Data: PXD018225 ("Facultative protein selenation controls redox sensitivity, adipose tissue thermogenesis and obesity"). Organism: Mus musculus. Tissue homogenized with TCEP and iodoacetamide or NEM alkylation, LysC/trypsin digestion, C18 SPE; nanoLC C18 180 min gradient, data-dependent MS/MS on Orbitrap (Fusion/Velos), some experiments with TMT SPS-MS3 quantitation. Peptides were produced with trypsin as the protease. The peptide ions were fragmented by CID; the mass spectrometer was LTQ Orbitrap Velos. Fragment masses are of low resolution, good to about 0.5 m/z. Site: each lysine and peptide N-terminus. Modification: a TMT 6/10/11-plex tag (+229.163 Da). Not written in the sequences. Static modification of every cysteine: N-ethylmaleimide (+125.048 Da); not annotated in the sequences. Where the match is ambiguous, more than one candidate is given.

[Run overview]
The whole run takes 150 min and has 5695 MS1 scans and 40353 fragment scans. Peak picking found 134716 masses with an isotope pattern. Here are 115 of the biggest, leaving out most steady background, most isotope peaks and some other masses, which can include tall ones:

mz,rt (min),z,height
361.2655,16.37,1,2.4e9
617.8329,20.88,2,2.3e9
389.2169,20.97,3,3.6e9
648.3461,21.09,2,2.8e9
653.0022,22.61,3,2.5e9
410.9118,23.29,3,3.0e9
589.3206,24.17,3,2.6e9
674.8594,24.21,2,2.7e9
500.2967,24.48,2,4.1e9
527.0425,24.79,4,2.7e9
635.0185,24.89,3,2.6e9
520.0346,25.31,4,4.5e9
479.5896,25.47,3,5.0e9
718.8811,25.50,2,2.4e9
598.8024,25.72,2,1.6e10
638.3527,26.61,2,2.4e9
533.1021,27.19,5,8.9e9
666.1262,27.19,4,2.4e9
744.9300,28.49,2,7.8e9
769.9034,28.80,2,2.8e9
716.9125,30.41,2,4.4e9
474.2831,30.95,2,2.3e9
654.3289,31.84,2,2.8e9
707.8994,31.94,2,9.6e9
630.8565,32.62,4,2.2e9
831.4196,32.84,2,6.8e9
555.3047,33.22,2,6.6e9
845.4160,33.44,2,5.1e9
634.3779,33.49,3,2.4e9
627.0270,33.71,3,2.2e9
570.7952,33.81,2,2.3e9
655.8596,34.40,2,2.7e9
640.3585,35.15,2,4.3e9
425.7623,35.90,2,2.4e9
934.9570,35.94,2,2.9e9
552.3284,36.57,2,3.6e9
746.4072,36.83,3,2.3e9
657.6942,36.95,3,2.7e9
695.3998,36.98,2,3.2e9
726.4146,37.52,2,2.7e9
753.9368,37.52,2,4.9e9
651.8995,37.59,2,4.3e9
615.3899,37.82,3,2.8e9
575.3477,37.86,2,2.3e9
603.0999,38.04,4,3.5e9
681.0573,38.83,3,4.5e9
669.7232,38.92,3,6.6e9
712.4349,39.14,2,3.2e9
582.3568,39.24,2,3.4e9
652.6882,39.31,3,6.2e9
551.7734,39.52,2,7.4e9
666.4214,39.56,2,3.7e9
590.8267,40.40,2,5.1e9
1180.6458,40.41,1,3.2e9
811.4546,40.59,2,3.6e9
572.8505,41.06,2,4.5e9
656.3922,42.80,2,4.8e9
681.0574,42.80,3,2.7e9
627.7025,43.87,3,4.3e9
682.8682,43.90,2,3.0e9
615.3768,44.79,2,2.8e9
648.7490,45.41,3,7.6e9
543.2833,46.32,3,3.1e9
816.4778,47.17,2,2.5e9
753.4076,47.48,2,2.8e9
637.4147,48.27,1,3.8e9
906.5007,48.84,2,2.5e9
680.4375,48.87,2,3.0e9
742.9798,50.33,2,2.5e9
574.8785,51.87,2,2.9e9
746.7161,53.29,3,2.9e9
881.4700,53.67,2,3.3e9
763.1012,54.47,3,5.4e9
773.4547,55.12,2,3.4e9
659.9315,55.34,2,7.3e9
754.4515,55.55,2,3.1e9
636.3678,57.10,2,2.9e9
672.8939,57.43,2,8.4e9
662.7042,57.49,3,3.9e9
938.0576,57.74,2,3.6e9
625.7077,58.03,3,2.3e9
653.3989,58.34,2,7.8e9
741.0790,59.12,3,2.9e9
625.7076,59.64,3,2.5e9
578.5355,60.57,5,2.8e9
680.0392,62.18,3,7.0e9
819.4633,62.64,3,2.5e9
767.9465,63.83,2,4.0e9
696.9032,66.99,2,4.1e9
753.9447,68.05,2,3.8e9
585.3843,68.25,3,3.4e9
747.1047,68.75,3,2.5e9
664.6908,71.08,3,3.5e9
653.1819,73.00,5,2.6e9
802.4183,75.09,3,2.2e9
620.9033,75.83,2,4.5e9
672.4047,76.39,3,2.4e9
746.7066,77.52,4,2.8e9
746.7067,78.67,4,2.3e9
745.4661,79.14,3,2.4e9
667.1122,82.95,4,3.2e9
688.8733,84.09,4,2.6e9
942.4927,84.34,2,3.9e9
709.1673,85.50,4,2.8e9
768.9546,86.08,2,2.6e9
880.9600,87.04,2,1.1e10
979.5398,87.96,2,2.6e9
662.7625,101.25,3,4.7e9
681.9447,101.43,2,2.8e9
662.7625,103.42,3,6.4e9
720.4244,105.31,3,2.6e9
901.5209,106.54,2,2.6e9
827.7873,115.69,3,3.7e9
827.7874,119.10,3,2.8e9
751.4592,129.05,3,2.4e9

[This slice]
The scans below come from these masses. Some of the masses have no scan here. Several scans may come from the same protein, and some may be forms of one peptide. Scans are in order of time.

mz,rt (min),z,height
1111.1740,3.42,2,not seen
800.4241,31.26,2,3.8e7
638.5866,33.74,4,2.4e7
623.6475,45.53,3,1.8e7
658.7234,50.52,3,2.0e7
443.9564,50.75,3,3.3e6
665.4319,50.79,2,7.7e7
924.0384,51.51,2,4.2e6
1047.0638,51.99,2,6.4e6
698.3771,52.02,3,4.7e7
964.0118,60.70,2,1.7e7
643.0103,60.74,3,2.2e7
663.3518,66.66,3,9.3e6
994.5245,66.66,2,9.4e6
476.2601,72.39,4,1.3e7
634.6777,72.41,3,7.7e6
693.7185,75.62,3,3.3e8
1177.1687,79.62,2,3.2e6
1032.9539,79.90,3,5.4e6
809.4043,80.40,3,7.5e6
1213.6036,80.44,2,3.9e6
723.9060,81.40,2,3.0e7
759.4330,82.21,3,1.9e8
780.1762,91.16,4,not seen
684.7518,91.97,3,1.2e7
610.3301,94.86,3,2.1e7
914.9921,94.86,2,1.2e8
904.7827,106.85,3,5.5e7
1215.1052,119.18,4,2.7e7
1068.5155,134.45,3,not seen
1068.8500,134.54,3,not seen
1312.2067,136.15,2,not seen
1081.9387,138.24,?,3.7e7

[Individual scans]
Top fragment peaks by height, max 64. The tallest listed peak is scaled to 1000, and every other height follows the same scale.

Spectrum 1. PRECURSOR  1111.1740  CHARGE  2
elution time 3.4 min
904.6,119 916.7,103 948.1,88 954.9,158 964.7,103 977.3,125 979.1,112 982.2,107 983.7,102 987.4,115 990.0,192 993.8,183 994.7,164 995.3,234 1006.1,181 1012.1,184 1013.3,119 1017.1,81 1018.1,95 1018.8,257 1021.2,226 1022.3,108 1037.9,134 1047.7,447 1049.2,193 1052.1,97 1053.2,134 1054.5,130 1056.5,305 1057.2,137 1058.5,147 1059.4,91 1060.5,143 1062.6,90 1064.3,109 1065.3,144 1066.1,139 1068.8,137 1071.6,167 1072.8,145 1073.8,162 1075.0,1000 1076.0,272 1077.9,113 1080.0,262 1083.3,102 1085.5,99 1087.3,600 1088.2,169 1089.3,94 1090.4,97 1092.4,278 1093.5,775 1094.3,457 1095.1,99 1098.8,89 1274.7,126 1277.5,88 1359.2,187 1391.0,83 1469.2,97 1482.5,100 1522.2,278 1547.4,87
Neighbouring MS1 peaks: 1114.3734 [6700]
What each peak is: nothing assigned
Assignment: unassigned

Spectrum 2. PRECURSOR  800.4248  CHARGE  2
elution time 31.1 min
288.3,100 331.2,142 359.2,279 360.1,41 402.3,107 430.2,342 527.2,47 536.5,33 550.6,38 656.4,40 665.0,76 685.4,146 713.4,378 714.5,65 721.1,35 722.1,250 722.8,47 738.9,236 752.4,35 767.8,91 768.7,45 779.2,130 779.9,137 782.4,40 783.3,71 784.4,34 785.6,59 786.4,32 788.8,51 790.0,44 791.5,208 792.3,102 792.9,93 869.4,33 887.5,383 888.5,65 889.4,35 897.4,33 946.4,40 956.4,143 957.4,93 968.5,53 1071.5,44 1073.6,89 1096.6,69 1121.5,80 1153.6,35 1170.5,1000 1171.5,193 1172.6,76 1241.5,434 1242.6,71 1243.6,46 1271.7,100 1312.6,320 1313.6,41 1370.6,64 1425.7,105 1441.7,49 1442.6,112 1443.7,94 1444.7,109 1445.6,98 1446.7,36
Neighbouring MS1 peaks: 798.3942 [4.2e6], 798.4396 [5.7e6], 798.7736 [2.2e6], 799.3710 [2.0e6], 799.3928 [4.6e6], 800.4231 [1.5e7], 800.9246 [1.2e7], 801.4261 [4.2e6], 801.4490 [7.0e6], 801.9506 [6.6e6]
What each peak is: y2 (288.3) | a1 (331.2) | b1 (359.2) | b1 13C (360.1) | a2 (402.3) | b2 (430.2) | b3 (527.2) | a4 or y6-H2O (685.4) | b4 (713.4) | b4 13C (714.5) | a5 (782.4) | precursor-H2O++ (791.5) | y8 (887.5) | y8 13C (888.5) | b6 (897.4) | b7 (968.5) | y9 (1073.6) | b8 (1096.6) | y10-NH3 (1153.6) | y10 (1170.5) | y10 13C (1171.5) | y11 (1241.5) | y11 13C (1242.6) | b10 (1312.6) | b10 13C (1313.6) | b11 (1425.7)
Assignment: EAPWPSAQSEIR
Conf.: 99%
Competing matches: none found
Protein: GTPase-activating protein and VPS9 domain-containing protein 1 (Gapvd1, Q6PAR5)

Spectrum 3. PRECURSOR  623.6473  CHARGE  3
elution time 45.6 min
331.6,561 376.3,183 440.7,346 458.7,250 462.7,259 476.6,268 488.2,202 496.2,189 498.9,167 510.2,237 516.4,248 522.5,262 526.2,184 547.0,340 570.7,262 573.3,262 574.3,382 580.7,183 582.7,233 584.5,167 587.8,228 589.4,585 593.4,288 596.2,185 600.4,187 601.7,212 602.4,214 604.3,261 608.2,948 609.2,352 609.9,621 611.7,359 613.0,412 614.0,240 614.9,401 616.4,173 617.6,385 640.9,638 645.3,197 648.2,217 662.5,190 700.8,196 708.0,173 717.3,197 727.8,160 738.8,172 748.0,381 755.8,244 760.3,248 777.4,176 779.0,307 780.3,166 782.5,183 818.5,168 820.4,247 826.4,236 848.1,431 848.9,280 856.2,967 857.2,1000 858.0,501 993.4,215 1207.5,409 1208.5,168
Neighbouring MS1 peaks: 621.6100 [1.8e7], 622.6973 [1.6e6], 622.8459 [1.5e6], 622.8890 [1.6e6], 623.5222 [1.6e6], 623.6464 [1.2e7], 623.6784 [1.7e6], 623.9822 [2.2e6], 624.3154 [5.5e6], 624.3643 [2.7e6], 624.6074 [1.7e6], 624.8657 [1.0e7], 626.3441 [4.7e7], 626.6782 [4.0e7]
What each peak is: b2 (522.5) | b7++ (547.0) | b3 (593.4) | b8++ (604.3) | precursor-H2O+++ (617.6) | y5 (662.5) | y6 (777.4) | b12++ (848.1) | b6 (993.4) | b8 (1207.5) | b8 13C (1208.5)
Assignment: EYACTAVDMISRR
Conf.: 99%
Competing matches: none found
Protein: Glycerol-3-phosphate dehydrogenase, mitochondrial (Gpd2, Q64521)

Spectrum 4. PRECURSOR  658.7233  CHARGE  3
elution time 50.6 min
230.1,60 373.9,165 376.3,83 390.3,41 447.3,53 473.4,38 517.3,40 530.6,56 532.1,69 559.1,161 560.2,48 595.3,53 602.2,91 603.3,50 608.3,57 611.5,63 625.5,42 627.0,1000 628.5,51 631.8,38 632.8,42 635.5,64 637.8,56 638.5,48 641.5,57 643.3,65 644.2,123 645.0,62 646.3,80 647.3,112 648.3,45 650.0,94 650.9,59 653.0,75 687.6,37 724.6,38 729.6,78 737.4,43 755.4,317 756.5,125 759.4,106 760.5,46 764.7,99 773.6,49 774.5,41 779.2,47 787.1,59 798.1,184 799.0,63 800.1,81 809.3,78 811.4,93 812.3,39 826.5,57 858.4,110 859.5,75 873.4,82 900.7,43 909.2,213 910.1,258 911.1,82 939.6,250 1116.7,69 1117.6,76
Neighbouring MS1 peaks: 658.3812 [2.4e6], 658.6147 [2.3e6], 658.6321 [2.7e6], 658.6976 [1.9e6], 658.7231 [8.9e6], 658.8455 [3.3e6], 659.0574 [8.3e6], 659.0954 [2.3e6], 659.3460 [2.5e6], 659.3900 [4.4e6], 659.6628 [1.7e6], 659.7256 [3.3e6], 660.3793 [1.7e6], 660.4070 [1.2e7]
What each peak is: y4++ (373.9) | y1 (376.3) | a2 (390.3) | b3 (517.3) | y8++ (559.1) | b4 (646.3) | b5 (759.4) | b5 13C (760.5) | y12++ (779.2) | b13++ (800.1) | b6 (858.4) | b6 13C (859.5) | y8 (1116.7)
Assignment: GMVELVPASDTLRK
Conf.: 99%
Competing matches: none found
Protein: Phosphatidylinositol 4-phosphate 3-kinase C2 domain-containing subunit alpha (Pik3c2a, Q61194)

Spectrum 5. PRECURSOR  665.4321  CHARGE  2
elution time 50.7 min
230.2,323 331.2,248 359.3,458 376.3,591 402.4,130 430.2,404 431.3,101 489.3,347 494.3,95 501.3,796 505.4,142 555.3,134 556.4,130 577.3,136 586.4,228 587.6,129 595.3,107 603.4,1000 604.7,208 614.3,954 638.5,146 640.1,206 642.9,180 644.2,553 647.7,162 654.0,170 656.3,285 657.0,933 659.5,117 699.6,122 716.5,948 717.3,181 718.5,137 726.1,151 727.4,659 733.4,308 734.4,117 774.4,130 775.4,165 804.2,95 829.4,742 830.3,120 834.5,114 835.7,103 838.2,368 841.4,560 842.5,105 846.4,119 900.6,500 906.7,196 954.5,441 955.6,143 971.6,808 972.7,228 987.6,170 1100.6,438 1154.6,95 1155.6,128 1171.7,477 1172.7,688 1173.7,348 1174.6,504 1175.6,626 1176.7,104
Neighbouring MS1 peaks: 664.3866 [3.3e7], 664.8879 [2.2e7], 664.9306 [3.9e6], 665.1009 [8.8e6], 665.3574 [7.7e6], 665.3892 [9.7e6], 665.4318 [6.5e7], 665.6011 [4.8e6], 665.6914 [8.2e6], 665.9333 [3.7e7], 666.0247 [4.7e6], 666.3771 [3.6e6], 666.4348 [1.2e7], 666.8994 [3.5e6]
What each peak is: a1 (331.2) | b1 (359.3) | y1 (376.3) | a2 (402.4) | b2 (430.2) | b2 13C (431.3) | y2 (489.3) | b3 (501.3) | y3-NH3 or a4 (586.4) | y3 (603.4) | b4 (614.3) | precursor-H2O++ (656.3) | y4 (716.5) | y4 13C (717.3) | b5 (727.4) | y5 (829.4) | y5 13C (830.3) | b6 (841.4) | b6 13C (842.5) | y6 (900.6) | b7 (954.5) | b7 13C (955.6) | y7 (971.6) | y7 13C (972.7)
Assignment: EAALLNLK
Conf.: 99%
Competing matches: none found
Protein: Large ribosomal subunit protein mL44 (Mrpl44, Q9CY73)

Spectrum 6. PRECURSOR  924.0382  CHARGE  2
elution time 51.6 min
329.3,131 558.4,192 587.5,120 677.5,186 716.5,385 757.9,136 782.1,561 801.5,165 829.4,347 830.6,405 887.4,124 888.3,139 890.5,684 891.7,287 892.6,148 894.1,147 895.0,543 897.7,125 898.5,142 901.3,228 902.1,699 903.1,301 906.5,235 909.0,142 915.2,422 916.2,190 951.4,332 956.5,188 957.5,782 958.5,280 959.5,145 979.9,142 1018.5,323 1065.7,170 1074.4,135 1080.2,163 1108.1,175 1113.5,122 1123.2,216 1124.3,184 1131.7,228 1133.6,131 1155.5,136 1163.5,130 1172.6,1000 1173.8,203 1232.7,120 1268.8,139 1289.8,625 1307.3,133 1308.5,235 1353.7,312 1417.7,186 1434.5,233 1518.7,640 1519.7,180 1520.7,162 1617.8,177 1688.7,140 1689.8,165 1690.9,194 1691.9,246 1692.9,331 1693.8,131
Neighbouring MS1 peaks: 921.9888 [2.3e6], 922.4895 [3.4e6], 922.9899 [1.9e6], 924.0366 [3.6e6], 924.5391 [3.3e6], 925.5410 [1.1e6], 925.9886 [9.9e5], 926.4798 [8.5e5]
What each peak is: b1 (329.3) | b3 (558.4) | a4 (587.5) | b5 (716.5) | a6 (801.5) | b6 (829.4) | y7 (890.5) | y7 13C (891.7) | precursor-H2O++ (915.2) | b7 (957.5) | b7 13C (958.5) | y8 (1018.5) | y9 (1131.7) | b9 (1155.5) | y10 (1232.7) | b10 (1268.8) | y11 (1289.8) | y12 (1417.7) | y13 (1518.7) | y13 13C (1519.7)
Assignment: VTQGTLQPTLYQIR
Conf.: 99%
Competing matches: none found
Protein: Protein flightless-1 homolog (Flii, Q9JJ28)

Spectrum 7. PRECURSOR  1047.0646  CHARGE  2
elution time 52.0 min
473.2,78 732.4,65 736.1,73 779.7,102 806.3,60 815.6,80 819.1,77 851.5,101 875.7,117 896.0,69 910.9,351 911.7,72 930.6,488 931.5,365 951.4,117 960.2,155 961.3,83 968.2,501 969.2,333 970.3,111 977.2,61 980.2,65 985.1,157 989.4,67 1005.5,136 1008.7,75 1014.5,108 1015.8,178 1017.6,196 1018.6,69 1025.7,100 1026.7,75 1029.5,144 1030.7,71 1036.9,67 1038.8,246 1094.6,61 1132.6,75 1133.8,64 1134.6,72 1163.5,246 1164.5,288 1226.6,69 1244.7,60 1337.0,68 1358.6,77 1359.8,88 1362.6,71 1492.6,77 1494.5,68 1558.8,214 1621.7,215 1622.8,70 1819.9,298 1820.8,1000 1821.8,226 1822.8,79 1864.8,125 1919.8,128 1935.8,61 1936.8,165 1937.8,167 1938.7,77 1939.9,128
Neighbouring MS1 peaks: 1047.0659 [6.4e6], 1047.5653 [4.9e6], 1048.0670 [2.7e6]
What each peak is: b2 (815.6) | b11++ (910.9) | b3 (930.6) | b3 13C (931.5) | y8 (951.4) | b12++ (960.2) | b4 (1029.5) | b4 13C (1030.7) | precursor-NH3++ (1038.8) | y10 (1163.5) | b6-NH3 (1226.6) | b11 (1819.9)
Assignment: CKDVLTGQEFDVR
Conf.: 99%
Competing matches: none found
Protein: Glycerol-3-phosphate dehydrogenase, mitochondrial (Gpd2, Q64521)

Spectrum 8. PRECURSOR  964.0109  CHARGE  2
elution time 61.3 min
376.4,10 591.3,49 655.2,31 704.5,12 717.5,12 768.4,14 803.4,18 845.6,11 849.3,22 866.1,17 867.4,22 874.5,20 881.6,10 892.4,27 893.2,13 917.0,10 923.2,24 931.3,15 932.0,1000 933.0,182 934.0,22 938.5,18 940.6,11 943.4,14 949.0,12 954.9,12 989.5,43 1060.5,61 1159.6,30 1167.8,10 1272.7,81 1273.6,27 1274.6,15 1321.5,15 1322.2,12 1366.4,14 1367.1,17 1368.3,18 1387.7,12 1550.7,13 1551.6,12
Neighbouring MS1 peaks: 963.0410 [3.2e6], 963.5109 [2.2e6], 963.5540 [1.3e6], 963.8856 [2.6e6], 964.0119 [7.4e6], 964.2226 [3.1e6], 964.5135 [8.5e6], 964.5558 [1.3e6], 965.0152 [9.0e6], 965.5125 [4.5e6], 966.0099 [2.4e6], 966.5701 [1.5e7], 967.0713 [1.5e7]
What each peak is: b3 (655.2) | b5-H2O (849.3) | b5 (867.4) | b6 (938.5) | y6 (989.5) | y7 (1060.5) | y8 (1159.6) | y9 (1272.7) | y9 13C (1273.6)
Assignment: M[Oxidation]YDLVAGSQCLK
Conf.: 99%
Competing matches: none found
Protein: Glycerol-3-phosphate dehydrogenase, mitochondrial (Gpd2, Q64521)

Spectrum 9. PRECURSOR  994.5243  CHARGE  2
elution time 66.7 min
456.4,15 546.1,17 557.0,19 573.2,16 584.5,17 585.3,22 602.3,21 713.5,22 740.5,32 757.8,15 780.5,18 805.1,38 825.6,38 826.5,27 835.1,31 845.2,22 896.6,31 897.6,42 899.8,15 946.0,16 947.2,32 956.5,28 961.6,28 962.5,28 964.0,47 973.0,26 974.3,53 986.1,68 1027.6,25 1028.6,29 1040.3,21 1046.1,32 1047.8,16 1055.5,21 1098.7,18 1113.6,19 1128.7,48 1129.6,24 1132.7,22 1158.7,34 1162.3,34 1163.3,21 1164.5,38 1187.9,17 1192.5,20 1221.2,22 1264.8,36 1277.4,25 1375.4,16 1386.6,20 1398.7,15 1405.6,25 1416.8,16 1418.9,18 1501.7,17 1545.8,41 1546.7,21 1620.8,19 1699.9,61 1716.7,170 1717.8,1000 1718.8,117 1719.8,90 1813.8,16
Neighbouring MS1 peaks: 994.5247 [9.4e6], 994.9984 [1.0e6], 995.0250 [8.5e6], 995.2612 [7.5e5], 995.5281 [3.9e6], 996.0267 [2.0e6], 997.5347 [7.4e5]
What each peak is: b2 (456.4) | y5 (573.2) | b5 (825.6) | b6 (896.6) | y9 (961.6) | b7 (1027.6) | b8 (1128.7) | b8 13C (1129.6) | y13-H2O (1386.6) | b14-NH3 (1699.9) | b14 (1716.7)
Assignment: LLQQLAMTGTEEGDPR
Conf.: 99%
Competing matches: none found
Protein: GTPase-activating protein and VPS9 domain-containing protein 1 (Gapvd1, Q6PAR5)

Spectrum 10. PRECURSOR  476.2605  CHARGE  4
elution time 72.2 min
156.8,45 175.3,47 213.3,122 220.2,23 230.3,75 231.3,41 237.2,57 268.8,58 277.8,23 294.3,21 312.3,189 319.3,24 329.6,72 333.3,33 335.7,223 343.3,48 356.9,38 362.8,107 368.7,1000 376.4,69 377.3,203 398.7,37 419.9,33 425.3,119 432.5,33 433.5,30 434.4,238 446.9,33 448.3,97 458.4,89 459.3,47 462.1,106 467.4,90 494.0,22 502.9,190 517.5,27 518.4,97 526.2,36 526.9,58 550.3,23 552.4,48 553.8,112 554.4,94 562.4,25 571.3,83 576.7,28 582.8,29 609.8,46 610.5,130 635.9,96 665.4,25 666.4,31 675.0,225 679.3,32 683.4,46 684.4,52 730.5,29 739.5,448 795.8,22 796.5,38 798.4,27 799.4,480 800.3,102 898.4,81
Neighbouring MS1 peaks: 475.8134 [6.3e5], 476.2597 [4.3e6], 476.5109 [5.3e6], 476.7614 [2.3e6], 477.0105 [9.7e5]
What each peak is: y1 (175.3) | y3++ (213.3) | y2 (312.3) | y8+++ (335.7) | b1 (343.3) | y9+++ (368.7) | y6++ (398.7) | y3 (425.3) | y7++ (434.4) | y8++ (502.9) | b6++ (518.4) | y9++ (552.4) | b7++ (553.8) | y4 (554.4) | b2 (571.3) | b8++ (610.5) | y5-H2O (665.4) | b9++ (675.0) | y5 (683.4) | b3 (684.4) | b10++ (739.5) | y6 (796.5) | b4 (799.4) | b4 13C (800.3) | b5 (898.4)
Assignment: LCLDVHALEELHR
Conf.: 99%
Competing matches: none found
Protein: Alanine--tRNA ligase, mitochondrial (Aars2, Q14CH7)

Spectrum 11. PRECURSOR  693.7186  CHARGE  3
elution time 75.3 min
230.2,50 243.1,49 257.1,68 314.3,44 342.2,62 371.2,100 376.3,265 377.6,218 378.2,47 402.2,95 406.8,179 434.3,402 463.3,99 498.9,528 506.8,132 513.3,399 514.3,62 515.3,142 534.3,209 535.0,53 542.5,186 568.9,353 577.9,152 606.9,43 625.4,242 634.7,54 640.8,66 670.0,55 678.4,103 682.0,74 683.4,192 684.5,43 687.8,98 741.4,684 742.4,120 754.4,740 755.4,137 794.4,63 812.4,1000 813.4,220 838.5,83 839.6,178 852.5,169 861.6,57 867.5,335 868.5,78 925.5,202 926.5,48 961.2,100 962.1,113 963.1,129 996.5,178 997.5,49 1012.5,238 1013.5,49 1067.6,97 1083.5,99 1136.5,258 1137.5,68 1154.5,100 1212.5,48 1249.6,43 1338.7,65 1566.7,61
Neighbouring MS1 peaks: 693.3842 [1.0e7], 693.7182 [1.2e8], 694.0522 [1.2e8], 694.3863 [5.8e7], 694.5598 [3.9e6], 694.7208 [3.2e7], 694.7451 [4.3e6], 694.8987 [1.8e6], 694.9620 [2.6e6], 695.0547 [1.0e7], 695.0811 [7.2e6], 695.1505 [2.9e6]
What each peak is: y2++ (257.1) | b5++ (342.2) | y3++ (371.2) | y1 (376.3) | b2 (402.2) | y4++ (406.8) | b7++ (434.3) | y5++ (463.3) | b8++ (498.9) | y6++ (506.8) | y2 (513.3) | y2 13C (514.3) | b3 (515.3) | b9++ (534.3) | y7++ (542.5) | b10-H2O++ (568.9) | b10++ (577.9) | y8++ (606.9) | b11-H2O++ (625.4) | b12++ (670.0) | b5 (683.4) | b5 13C (684.5) | precursor-H2O+++ (687.8) | y3 (741.4) | y3 13C (742.4) | b6 (754.4) | b6 13C (755.4) | y4-H2O (794.4) | y4 (812.4) | y4 13C (813.4) | y13++ (839.6) | b14++ (852.5) | b7 (867.5) | b7 13C (868.5) | y5 (925.5) | y5 13C (926.5) | b8 (996.5) | b8 13C (997.5) | y6 (1012.5) | y6 13C (1013.5) | b9 (1067.6) | y7 (1083.5) | b10-H2O (1136.5) | b10-H2O 13C (1137.5) | b10 (1154.5) | y8 (1212.5) | b11-H2O (1249.6) | b12 (1338.7) | b13 (1566.7)
Assignment: GDLPAALEASIACHK
Conf.: 99%
Competing matches: none found
Protein: Leucine-rich PPR motif-containing protein, mitochondrial (Lrpprc, Q6PB66)

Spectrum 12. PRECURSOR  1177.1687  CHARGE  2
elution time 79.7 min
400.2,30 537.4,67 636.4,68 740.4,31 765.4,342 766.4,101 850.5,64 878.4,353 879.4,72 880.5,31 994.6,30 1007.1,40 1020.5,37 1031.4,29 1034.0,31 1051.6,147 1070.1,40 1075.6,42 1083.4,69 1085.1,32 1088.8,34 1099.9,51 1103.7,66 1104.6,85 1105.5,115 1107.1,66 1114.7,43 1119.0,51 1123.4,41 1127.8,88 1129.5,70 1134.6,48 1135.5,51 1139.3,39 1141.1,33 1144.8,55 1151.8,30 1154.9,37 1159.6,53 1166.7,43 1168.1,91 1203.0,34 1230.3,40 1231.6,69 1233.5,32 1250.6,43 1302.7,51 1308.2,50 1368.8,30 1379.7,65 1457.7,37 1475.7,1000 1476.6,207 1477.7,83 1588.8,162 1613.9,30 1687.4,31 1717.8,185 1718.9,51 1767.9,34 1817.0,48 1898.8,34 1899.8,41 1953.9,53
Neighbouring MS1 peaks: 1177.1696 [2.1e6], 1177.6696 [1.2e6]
What each peak is: nothing assigned
Assignment: no reliable match

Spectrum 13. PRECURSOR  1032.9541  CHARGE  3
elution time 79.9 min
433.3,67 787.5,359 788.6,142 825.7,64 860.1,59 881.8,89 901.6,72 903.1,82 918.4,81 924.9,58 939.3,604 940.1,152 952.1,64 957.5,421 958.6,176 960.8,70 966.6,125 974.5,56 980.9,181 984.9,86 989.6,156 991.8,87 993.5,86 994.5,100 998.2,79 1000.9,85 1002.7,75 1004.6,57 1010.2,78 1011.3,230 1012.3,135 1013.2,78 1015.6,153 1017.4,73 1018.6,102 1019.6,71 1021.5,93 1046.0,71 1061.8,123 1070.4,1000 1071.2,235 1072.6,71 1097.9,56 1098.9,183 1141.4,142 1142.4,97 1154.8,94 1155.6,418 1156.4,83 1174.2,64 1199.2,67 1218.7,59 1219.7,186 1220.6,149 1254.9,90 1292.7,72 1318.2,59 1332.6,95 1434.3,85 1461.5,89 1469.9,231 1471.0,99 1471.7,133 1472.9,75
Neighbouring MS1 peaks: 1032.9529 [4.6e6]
What each peak is: y2 (433.3) | y6 (787.5) | y6 13C (788.6) | b8++ (825.7) | y13++ (903.1) | b10++ (939.3) | y8 (957.5) | y8 13C (958.6) | y14++ (960.8) | b12++ (1070.4) | y9 (1072.6) | b14++ (1155.6) | y18++ (1199.2) | y10 (1219.7) | y10 13C (1220.6) | b7 (1292.7) | b18++ (1332.6)
Assignment: KLYLNSN[Deamidated]KLDFDGLPSGIGK
Conf.: 65%
Competing matches: KLYLNSNKLDFDGLPSGIGK at M+1 [20%]; KLYLN[Deamidated]SNKLDFDGLPSGIGK [5%]
The extra dalton could be deamidation or an isotope peak.
Protein: Protein flightless-1 homolog (Flii, Q9JJ28)

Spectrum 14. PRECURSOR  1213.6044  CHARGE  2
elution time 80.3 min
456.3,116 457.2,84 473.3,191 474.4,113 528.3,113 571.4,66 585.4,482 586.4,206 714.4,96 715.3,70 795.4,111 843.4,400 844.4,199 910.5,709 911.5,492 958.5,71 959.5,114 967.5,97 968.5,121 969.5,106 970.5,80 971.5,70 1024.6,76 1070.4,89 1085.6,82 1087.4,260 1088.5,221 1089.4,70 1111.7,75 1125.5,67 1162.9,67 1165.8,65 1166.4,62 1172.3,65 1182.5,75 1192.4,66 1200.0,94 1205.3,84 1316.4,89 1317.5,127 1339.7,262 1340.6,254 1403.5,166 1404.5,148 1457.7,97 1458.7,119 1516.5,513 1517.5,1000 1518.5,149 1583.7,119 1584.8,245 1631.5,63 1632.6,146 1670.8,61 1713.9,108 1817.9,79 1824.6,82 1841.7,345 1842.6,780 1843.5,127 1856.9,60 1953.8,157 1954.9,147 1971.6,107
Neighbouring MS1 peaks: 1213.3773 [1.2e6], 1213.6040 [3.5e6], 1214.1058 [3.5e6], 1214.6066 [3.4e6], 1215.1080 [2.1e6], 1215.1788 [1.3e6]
What each peak is: b2 (456.3) | y5 (457.2) | y6 (528.3) | b3 (585.4) | b3 13C (586.4) | y8 (714.4) | b5 (795.4) | y9 (843.4) | y9 13C (844.4) | b6 (910.5) | b6 13C (911.5) | y10 (958.5) | y11-NH3 (1070.4) | y11 (1087.4) | y11 13C (1088.5) | y14 (1316.4) | b11 (1339.7) | b11 13C (1340.6) | y15 (1403.5) | y15 13C (1404.5) | y16 (1516.5) | b13 (1583.7) | y17 (1631.5) | y19 (1841.7) | y20-NH3 (1953.8) | y20-NH3 13C (1954.9)
Assignment: LLEPLDLSGGDEDEGEAAGGPR
Conf.: 99%
Competing matches: none found
Protein: Superkiller complex protein 2 (Skic2, Q6NZR5)

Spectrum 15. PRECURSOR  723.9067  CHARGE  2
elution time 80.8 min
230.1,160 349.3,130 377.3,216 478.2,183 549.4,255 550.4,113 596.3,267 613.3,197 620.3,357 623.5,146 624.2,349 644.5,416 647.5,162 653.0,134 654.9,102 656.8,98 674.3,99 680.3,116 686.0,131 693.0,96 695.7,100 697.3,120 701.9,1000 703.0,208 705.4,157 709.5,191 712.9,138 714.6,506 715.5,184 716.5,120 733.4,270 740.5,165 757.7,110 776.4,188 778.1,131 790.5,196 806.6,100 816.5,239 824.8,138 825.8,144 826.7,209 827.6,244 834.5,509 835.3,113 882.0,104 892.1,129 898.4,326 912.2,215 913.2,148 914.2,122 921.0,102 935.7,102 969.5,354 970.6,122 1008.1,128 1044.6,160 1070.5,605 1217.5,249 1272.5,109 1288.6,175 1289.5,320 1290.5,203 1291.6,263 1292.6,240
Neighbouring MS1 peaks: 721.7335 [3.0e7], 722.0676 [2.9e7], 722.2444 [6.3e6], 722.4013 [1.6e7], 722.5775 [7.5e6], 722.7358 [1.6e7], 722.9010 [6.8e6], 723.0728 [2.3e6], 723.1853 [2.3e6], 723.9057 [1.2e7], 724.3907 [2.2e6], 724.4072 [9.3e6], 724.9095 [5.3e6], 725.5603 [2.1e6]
What each peak is: a1 (349.3) | b1 (377.3) | b2 (478.2) | y4 (613.3) | b4 (620.3) | y5-NH3 (697.3) | precursor-H2O++ (714.6) | b5 (733.4) | b6-H2O (816.5) | b6 (834.5) | b6 13C (835.3) | y7 (898.4) | y8 (969.5) | y8 13C (970.6) | b8 (1044.6) | y9 (1070.5)
Assignment: FTAALTPLCR
Conf.: 99%
Competing matches: none found
Protein: Maestro heat-like repeat-containing protein family member 1 (Mroh1, E0CZ22)

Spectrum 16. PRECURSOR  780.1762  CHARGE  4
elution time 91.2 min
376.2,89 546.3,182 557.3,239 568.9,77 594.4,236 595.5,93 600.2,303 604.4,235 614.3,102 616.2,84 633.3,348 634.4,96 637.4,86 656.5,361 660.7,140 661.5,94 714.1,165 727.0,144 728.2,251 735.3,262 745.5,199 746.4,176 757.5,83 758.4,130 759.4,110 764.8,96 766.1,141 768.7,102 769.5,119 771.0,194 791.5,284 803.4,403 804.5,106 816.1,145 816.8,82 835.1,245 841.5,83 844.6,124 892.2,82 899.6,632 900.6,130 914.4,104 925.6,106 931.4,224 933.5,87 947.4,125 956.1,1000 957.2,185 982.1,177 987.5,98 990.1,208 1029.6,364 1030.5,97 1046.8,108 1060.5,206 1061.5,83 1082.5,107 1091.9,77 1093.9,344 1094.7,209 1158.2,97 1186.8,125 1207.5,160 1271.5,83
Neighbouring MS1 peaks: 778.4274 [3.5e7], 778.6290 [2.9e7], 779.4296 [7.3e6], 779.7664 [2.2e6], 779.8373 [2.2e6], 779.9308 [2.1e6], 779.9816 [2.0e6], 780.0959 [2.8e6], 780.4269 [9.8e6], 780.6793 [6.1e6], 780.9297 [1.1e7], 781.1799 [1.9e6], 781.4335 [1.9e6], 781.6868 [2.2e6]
What each peak is: y4 (546.3) | y10++ (604.4) | b4 (614.3) | y5-NH3 (616.2) | y5 (633.3) | y5 13C (634.4) | b8++ (656.5) | y11++ (660.7) | b9++ (714.1) | y6 (746.4) | b10++ (771.0) | y7 (803.4) | y7 13C (804.5) | b11++ (835.1) | b6 (841.5) | b12++ (899.6) | y8-NH3 (914.4) | y8 (931.4) | b13++ (956.1) | b14++ (1029.6) | y9 (1060.5) | y9 13C (1061.5) | y16++ (1082.5) | b15++ (1093.9) | b16++ (1158.2) | b17++ (1186.8) | y10 (1207.5)
Assignment: EAALLNLKDNQELFEQGLSFSHR
Conf.: 99%
Competing matches: none found
Protein: Large ribosomal subunit protein mL44 (Mrpl44, Q9CY73)

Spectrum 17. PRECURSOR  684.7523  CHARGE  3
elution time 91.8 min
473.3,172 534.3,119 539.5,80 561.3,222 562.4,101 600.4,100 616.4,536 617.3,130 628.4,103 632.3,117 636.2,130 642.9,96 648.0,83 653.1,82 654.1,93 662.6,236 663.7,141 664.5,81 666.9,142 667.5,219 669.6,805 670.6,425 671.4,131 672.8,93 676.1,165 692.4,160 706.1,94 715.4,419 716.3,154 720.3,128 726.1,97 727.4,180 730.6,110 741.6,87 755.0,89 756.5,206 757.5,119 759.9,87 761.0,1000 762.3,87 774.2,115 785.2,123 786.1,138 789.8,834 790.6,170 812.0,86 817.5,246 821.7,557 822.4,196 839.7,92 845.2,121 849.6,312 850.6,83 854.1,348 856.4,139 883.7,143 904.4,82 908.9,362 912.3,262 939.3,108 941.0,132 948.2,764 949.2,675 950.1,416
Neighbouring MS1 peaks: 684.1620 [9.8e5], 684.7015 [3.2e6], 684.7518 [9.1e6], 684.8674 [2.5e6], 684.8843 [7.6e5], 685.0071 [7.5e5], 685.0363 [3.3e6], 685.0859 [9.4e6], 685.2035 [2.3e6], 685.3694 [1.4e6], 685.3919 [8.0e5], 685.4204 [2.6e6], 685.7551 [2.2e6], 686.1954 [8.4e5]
What each peak is: y3 (534.3) | y6++ (539.5) | b4 (600.4) | y8++ (669.6) | b5 (715.4) | b5 13C (716.3) | y5 (720.3) | y12++ (883.7)
Assignment: GSLLDFLKGETGK
Conf.: 90%
Competing matches: none found
Protein: Proto-oncogene tyrosine-protein kinase Src (Src, P05480)

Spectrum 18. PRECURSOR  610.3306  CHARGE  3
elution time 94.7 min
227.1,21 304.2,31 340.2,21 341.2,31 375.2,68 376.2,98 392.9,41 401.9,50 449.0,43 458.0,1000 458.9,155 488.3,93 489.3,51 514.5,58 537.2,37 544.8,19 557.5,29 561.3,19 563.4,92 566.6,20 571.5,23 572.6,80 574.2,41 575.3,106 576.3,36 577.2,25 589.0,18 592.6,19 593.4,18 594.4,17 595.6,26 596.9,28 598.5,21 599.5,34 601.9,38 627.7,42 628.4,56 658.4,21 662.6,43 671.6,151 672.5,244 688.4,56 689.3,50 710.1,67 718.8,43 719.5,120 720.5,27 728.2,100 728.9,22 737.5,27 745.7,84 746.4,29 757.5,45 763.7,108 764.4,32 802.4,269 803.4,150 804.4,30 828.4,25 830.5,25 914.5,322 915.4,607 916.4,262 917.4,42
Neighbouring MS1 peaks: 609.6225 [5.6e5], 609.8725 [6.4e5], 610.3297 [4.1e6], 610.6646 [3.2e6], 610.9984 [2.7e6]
What each peak is: y2 (304.2) | y3 (375.2) | y8++ (458.0) | y4 (488.3) | y5 (575.3) | y5 13C (576.3) | b10++ (671.6) | y6 (688.4) | b11++ (728.2) | b12++ (763.7) | b5 (802.4) | b5 13C (803.4) | y8 (914.5) | b6 (915.4) | b6 13C (916.4)
Assignment: SCGSLLPELSLAER
Conf.: 99%
Competing matches: none found
Protein: Leucine-rich PPR motif-containing protein, mitochondrial (Lrpprc, Q6PB66)

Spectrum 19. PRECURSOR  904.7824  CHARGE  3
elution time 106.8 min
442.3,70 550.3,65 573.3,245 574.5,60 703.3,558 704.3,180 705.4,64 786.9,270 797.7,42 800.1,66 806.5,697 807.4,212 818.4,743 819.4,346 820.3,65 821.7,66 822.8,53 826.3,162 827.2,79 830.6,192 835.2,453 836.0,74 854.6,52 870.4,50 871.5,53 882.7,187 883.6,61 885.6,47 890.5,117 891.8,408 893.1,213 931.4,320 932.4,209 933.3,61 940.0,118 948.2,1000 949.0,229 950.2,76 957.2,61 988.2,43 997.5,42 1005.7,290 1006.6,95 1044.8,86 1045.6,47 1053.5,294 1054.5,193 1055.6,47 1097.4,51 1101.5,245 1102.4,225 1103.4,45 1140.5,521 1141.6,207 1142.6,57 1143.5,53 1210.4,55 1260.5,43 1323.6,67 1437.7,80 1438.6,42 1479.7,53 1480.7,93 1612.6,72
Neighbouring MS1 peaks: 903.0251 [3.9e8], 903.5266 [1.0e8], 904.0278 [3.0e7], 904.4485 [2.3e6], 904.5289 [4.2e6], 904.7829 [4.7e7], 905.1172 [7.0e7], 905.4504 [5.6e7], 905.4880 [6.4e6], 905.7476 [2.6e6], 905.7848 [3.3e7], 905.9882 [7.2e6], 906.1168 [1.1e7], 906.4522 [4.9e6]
What each peak is: b2 (442.3) | b3 (573.3) | b3 13C (574.5) | y7 (703.3) | y7 13C (704.3) | y15++ (786.9) | b12++ (806.5) | y8 (818.4) | y8 13C (819.4) | b13-H2O++ or b13-NH3++ (826.3) | y16++ (830.6) | b13++ (835.2) | b6 (890.5) | b14++ (891.8) | y9 (931.4) | y9 13C (932.4) | b15++ (948.2) | b16++ (1005.7) | b7 (1053.5) | b7 13C (1054.5) | y11 (1101.5) | b8 (1140.5) | b8 13C (1141.6) | b11 (1480.7)
Assignment: IVMPGYYSPENMGLLDPATSDGR
Conf.: 99%
Competing matches: none found
Protein: Glycerol-3-phosphate dehydrogenase, mitochondrial (Gpd2, Q64521)

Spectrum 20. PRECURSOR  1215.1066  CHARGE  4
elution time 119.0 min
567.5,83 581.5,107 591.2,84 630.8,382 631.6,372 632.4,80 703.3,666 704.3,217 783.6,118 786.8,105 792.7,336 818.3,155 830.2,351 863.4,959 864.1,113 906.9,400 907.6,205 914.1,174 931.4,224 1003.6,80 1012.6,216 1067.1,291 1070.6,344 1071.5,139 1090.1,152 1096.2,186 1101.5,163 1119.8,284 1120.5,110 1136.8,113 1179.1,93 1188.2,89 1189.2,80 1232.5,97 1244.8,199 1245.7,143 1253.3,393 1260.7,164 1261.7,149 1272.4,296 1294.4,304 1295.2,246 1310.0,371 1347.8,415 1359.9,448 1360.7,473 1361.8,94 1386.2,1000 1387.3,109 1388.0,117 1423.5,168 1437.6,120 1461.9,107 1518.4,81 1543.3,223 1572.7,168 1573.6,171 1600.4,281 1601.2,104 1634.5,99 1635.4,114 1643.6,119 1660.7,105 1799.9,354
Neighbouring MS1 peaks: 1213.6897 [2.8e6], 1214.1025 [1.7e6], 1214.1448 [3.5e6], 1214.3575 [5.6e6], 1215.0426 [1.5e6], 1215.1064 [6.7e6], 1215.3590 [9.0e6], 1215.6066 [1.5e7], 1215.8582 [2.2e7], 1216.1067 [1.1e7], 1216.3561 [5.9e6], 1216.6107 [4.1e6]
Compared with scan 19, the neutral mass is about 2145.07 Da heavier. Recurring here: scan 19's y7, y8, y9 and y11.
What each peak is: b6++ (581.5) | b3 (591.2) | b7++ (630.8) | y7 (703.3) | y7 13C (704.3) | y8 (818.3) | b20+++ (906.9) | b11++ (914.1) | y9 (931.4) | b23+++ (1012.6) | b24+++ (1067.1) | y20++ (1070.6) | b25+++ (1096.2) | y11 (1101.5) | b16++ (1119.8) | b17++ (1188.2) | y12 (1232.5) | b18++ (1244.8) | b29+++ (1253.3) | b7 (1260.7) | b7 13C (1261.7) | b19++ (1294.4) | b32+++ (1347.8) | b20++ (1359.9) | b23++ (1518.4) | y15 (1572.7) | y15 13C (1573.6) | b25-H2O++ (1634.5) | b25++ (1643.6)
Assignment: MDDKNVVPICQPSAGVHIVMPGYYSPENMGLLDPATSDGR
Conf.: 90%
Competing matches: none found
Protein: Glycerol-3-phosphate dehydrogenase, mitochondrial (Gpd2, Q64521)

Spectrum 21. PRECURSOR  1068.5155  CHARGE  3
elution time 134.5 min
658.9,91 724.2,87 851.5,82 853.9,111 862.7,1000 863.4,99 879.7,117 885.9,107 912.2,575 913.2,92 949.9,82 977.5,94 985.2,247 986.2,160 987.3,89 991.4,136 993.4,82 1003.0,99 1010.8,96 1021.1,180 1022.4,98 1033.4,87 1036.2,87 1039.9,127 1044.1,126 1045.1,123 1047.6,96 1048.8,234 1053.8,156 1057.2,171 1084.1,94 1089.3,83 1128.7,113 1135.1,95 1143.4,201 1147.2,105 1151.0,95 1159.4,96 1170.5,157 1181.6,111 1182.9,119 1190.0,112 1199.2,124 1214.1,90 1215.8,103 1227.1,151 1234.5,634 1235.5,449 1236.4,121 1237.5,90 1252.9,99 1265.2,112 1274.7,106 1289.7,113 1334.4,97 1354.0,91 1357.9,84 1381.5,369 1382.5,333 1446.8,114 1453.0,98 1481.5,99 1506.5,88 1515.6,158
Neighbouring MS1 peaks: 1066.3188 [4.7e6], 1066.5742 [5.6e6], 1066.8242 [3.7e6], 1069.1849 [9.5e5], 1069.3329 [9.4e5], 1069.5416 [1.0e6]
What each peak is: b13++ (862.7) | y14++ (879.7) | b14++ (912.2) | b9 (1170.5) | y10 (1234.5) | y10 13C (1235.5) | y11 (1381.5) | y11 13C (1382.5) | b11 (1446.8)
Assignment: VGVDPDQETYINYVFPCFDSAQSVR
Conf.: 60%
Competing matches: none found
Protein: Leucine-rich PPR motif-containing protein, mitochondrial (Lrpprc, Q6PB66), if the peptide is right

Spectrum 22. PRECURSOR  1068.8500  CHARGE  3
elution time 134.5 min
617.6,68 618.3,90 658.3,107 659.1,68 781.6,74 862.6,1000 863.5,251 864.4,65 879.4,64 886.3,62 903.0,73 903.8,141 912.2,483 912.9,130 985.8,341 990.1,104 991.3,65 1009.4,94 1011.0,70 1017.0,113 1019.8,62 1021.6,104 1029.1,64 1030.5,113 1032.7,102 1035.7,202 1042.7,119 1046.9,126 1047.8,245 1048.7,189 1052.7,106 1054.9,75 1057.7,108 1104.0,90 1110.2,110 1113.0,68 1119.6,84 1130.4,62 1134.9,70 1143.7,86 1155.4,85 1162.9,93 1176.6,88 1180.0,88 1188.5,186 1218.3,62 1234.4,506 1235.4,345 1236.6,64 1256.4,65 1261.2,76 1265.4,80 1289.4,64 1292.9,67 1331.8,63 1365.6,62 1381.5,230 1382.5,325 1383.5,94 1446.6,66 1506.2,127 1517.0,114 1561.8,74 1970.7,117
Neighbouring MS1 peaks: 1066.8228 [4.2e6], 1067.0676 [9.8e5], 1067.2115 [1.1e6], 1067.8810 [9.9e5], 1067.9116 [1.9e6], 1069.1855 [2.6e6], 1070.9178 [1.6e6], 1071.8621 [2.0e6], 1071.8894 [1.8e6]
What each peak is: b13++ (862.6) | y14++ (879.4) | b14-H2O++ (903.0) | b14++ (912.2) | b15++ (985.8) | y9-H2O (1119.6) | y10 (1234.4) | y10 13C (1235.4) | y11 (1381.5) | b11 (1446.6) | b24-H2O++ (1506.2)
Assignment: VGVDPDQETYINYVFPCFDSAQSVR at M+1
Conf.: 55%
Competing matches: none found
Protein: Leucine-rich PPR motif-containing protein, mitochondrial (Lrpprc, Q6PB66), if the peptide is right

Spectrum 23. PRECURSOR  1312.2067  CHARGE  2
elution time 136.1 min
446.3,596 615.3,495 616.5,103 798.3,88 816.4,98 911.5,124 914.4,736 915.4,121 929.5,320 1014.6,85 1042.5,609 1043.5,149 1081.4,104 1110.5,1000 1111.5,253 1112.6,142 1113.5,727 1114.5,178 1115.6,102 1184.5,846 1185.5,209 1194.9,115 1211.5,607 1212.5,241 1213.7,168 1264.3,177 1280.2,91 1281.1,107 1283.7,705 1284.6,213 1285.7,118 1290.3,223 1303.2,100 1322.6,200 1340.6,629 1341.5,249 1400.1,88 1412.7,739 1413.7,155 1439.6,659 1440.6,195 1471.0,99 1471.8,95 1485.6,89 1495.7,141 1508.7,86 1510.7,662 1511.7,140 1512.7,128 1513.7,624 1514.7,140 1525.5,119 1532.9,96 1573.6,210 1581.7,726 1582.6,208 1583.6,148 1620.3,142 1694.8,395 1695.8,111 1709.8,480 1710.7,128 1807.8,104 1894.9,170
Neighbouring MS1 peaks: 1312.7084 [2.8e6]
What each peak is: b2 (446.3) | y5 (615.3) | y5 13C (616.5) | b5-H2O (798.3) | b5 (816.4) | b6-H2O (911.5) | y8 (914.4) | y8 13C (915.4) | b6 (929.5) | b7 (1042.5) | b7 13C (1043.5) | y10 (1110.5) | y10 13C (1111.5) | b8 (1113.5) | b8 13C (1114.5) | b9 (1184.5) | b9 13C (1185.5) | y11 (1211.5) | y11 13C (1212.5) | b10 (1283.7) | b10 13C (1284.6) | precursor-H2O++ (1303.2) | y12-H2O (1322.6) | y12 (1340.6) | y12 13C (1341.5) | b11 (1412.7) | b11 13C (1413.7) | y13 (1439.6) | y13 13C (1440.6) | b12-H2O (1495.7) | y14 (1510.7) | y14 13C (1511.7) | b12 (1513.7) | b12 13C (1514.7) | y15 (1581.7) | y15 13C (1582.6) | y16 (1694.8) | y16 13C (1695.8) | b14 (1709.8) | b14 13C (1710.7) | y17 (1807.8) | y18 (1894.9)
Assignment: TDPWSLLAAVETPVPSDLQAQR
Conf.: 99%
Competing matches: none found
Protein: Superkiller complex protein 2 (Skic2, Q6NZR5)

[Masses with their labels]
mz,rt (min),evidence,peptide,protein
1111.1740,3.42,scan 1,unknown,-
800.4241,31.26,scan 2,EAPWPSAQSEIR,Gapvd1
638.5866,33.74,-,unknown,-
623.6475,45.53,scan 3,EYACTAVDMISRR,Gpd2
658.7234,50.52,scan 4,GMVELVPASDTLRK,Pik3c2a
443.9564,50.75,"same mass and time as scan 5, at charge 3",EAALLNLK,Mrpl44
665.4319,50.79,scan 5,EAALLNLK,Mrpl44
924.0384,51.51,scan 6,VTQGTLQPTLYQIR,Flii
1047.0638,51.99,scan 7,CKDVLTGQEFDVR,Gpd2
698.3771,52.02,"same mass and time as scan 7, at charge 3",CKDVLTGQEFDVR,Gpd2
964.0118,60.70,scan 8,M[Oxidation]YDLVAGSQCLK,Gpd2
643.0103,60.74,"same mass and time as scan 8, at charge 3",M[Oxidation]YDLVAGSQCLK,Gpd2
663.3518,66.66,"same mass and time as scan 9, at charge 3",LLQQLAMTGTEEGDPR,Gapvd1
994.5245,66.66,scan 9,LLQQLAMTGTEEGDPR,Gapvd1
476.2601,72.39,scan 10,LCLDVHALEELHR,Aars2
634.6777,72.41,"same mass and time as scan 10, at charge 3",LCLDVHALEELHR,Aars2
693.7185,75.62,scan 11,GDLPAALEASIACHK,Lrpprc
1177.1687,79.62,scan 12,unknown,-
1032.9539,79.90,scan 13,KLYLNSN[Deamidated]KLDFDGLPSGIGK (uncertain),Flii
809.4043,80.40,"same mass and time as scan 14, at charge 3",LLEPLDLSGGDEDEGEAAGGPR,Skic2
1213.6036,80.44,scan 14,LLEPLDLSGGDEDEGEAAGGPR,Skic2
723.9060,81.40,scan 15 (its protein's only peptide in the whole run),FTAALTPLCR,Mroh1 (rests on one peptide)
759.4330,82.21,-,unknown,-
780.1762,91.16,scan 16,EAALLNLKDNQELFEQGLSFSHR,Mrpl44
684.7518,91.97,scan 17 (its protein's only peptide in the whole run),GSLLDFLKGETGK,Src (rests on one peptide)
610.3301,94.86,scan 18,SCGSLLPELSLAER,Lrpprc
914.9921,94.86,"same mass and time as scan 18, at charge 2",SCGSLLPELSLAER,Lrpprc
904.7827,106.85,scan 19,IVMPGYYSPENMGLLDPATSDGR,Gpd2
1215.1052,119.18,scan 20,MDDKNVVPICQPSAGVHIVMPGYYSPENMGLLDPATSDGR,Gpd2
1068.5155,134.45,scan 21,VGVDPDQETYINYVFPCFDSAQSVR (uncertain),"Lrpprc, if the peptide is right"
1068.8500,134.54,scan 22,VGVDPDQETYINYVFPCFDSAQSVR at M+1 (uncertain),"Lrpprc, if the peptide is right"
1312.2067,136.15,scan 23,TDPWSLLAAVETPVPSDLQAQR,Skic2
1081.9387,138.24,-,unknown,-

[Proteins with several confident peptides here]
- Scans 2 and 9: 2 peptides of GTPase-activating protein and VPS9 domain-containing protein 1 (Gapvd1, Q6PAR5). These scans cover residues 347-362 and 1351-1362 of its 1458 residues.
- Scans 3, 7, 8, 19 and 20: 5 peptides of Glycerol-3-phosphate dehydrogenase, mitochondrial (Gpd2, Q64521). These scans cover residues 179-190, 270-282, 300-339 and 543-555 of its 727 residues.
- Scans 5 and 16: 2 peptides of Large ribosomal subunit protein mL44 (Mrpl44, Q9CY73). These scans cover residues 113-135 of its 333 residues.
- Scans 6 and 13: 2 peptides of Protein flightless-1 homolog (Flii, Q9JJ28). These scans cover residues 296-315 and 1049-1062 of its 1271 residues.
- Scans 11 and 18: 2 peptides of Leucine-rich PPR motif-containing protein, mitochondrial (Lrpprc, Q6PB66). These scans cover residues 128-141 and 835-849 of its 1392 residues. Scans 21 and 22 may belong here too.
- Scans 14 and 23: 2 peptides of Superkiller complex protein 2 (Skic2, Q6NZR5). These scans cover residues 85-106 and 214-235 of its 1244 residues.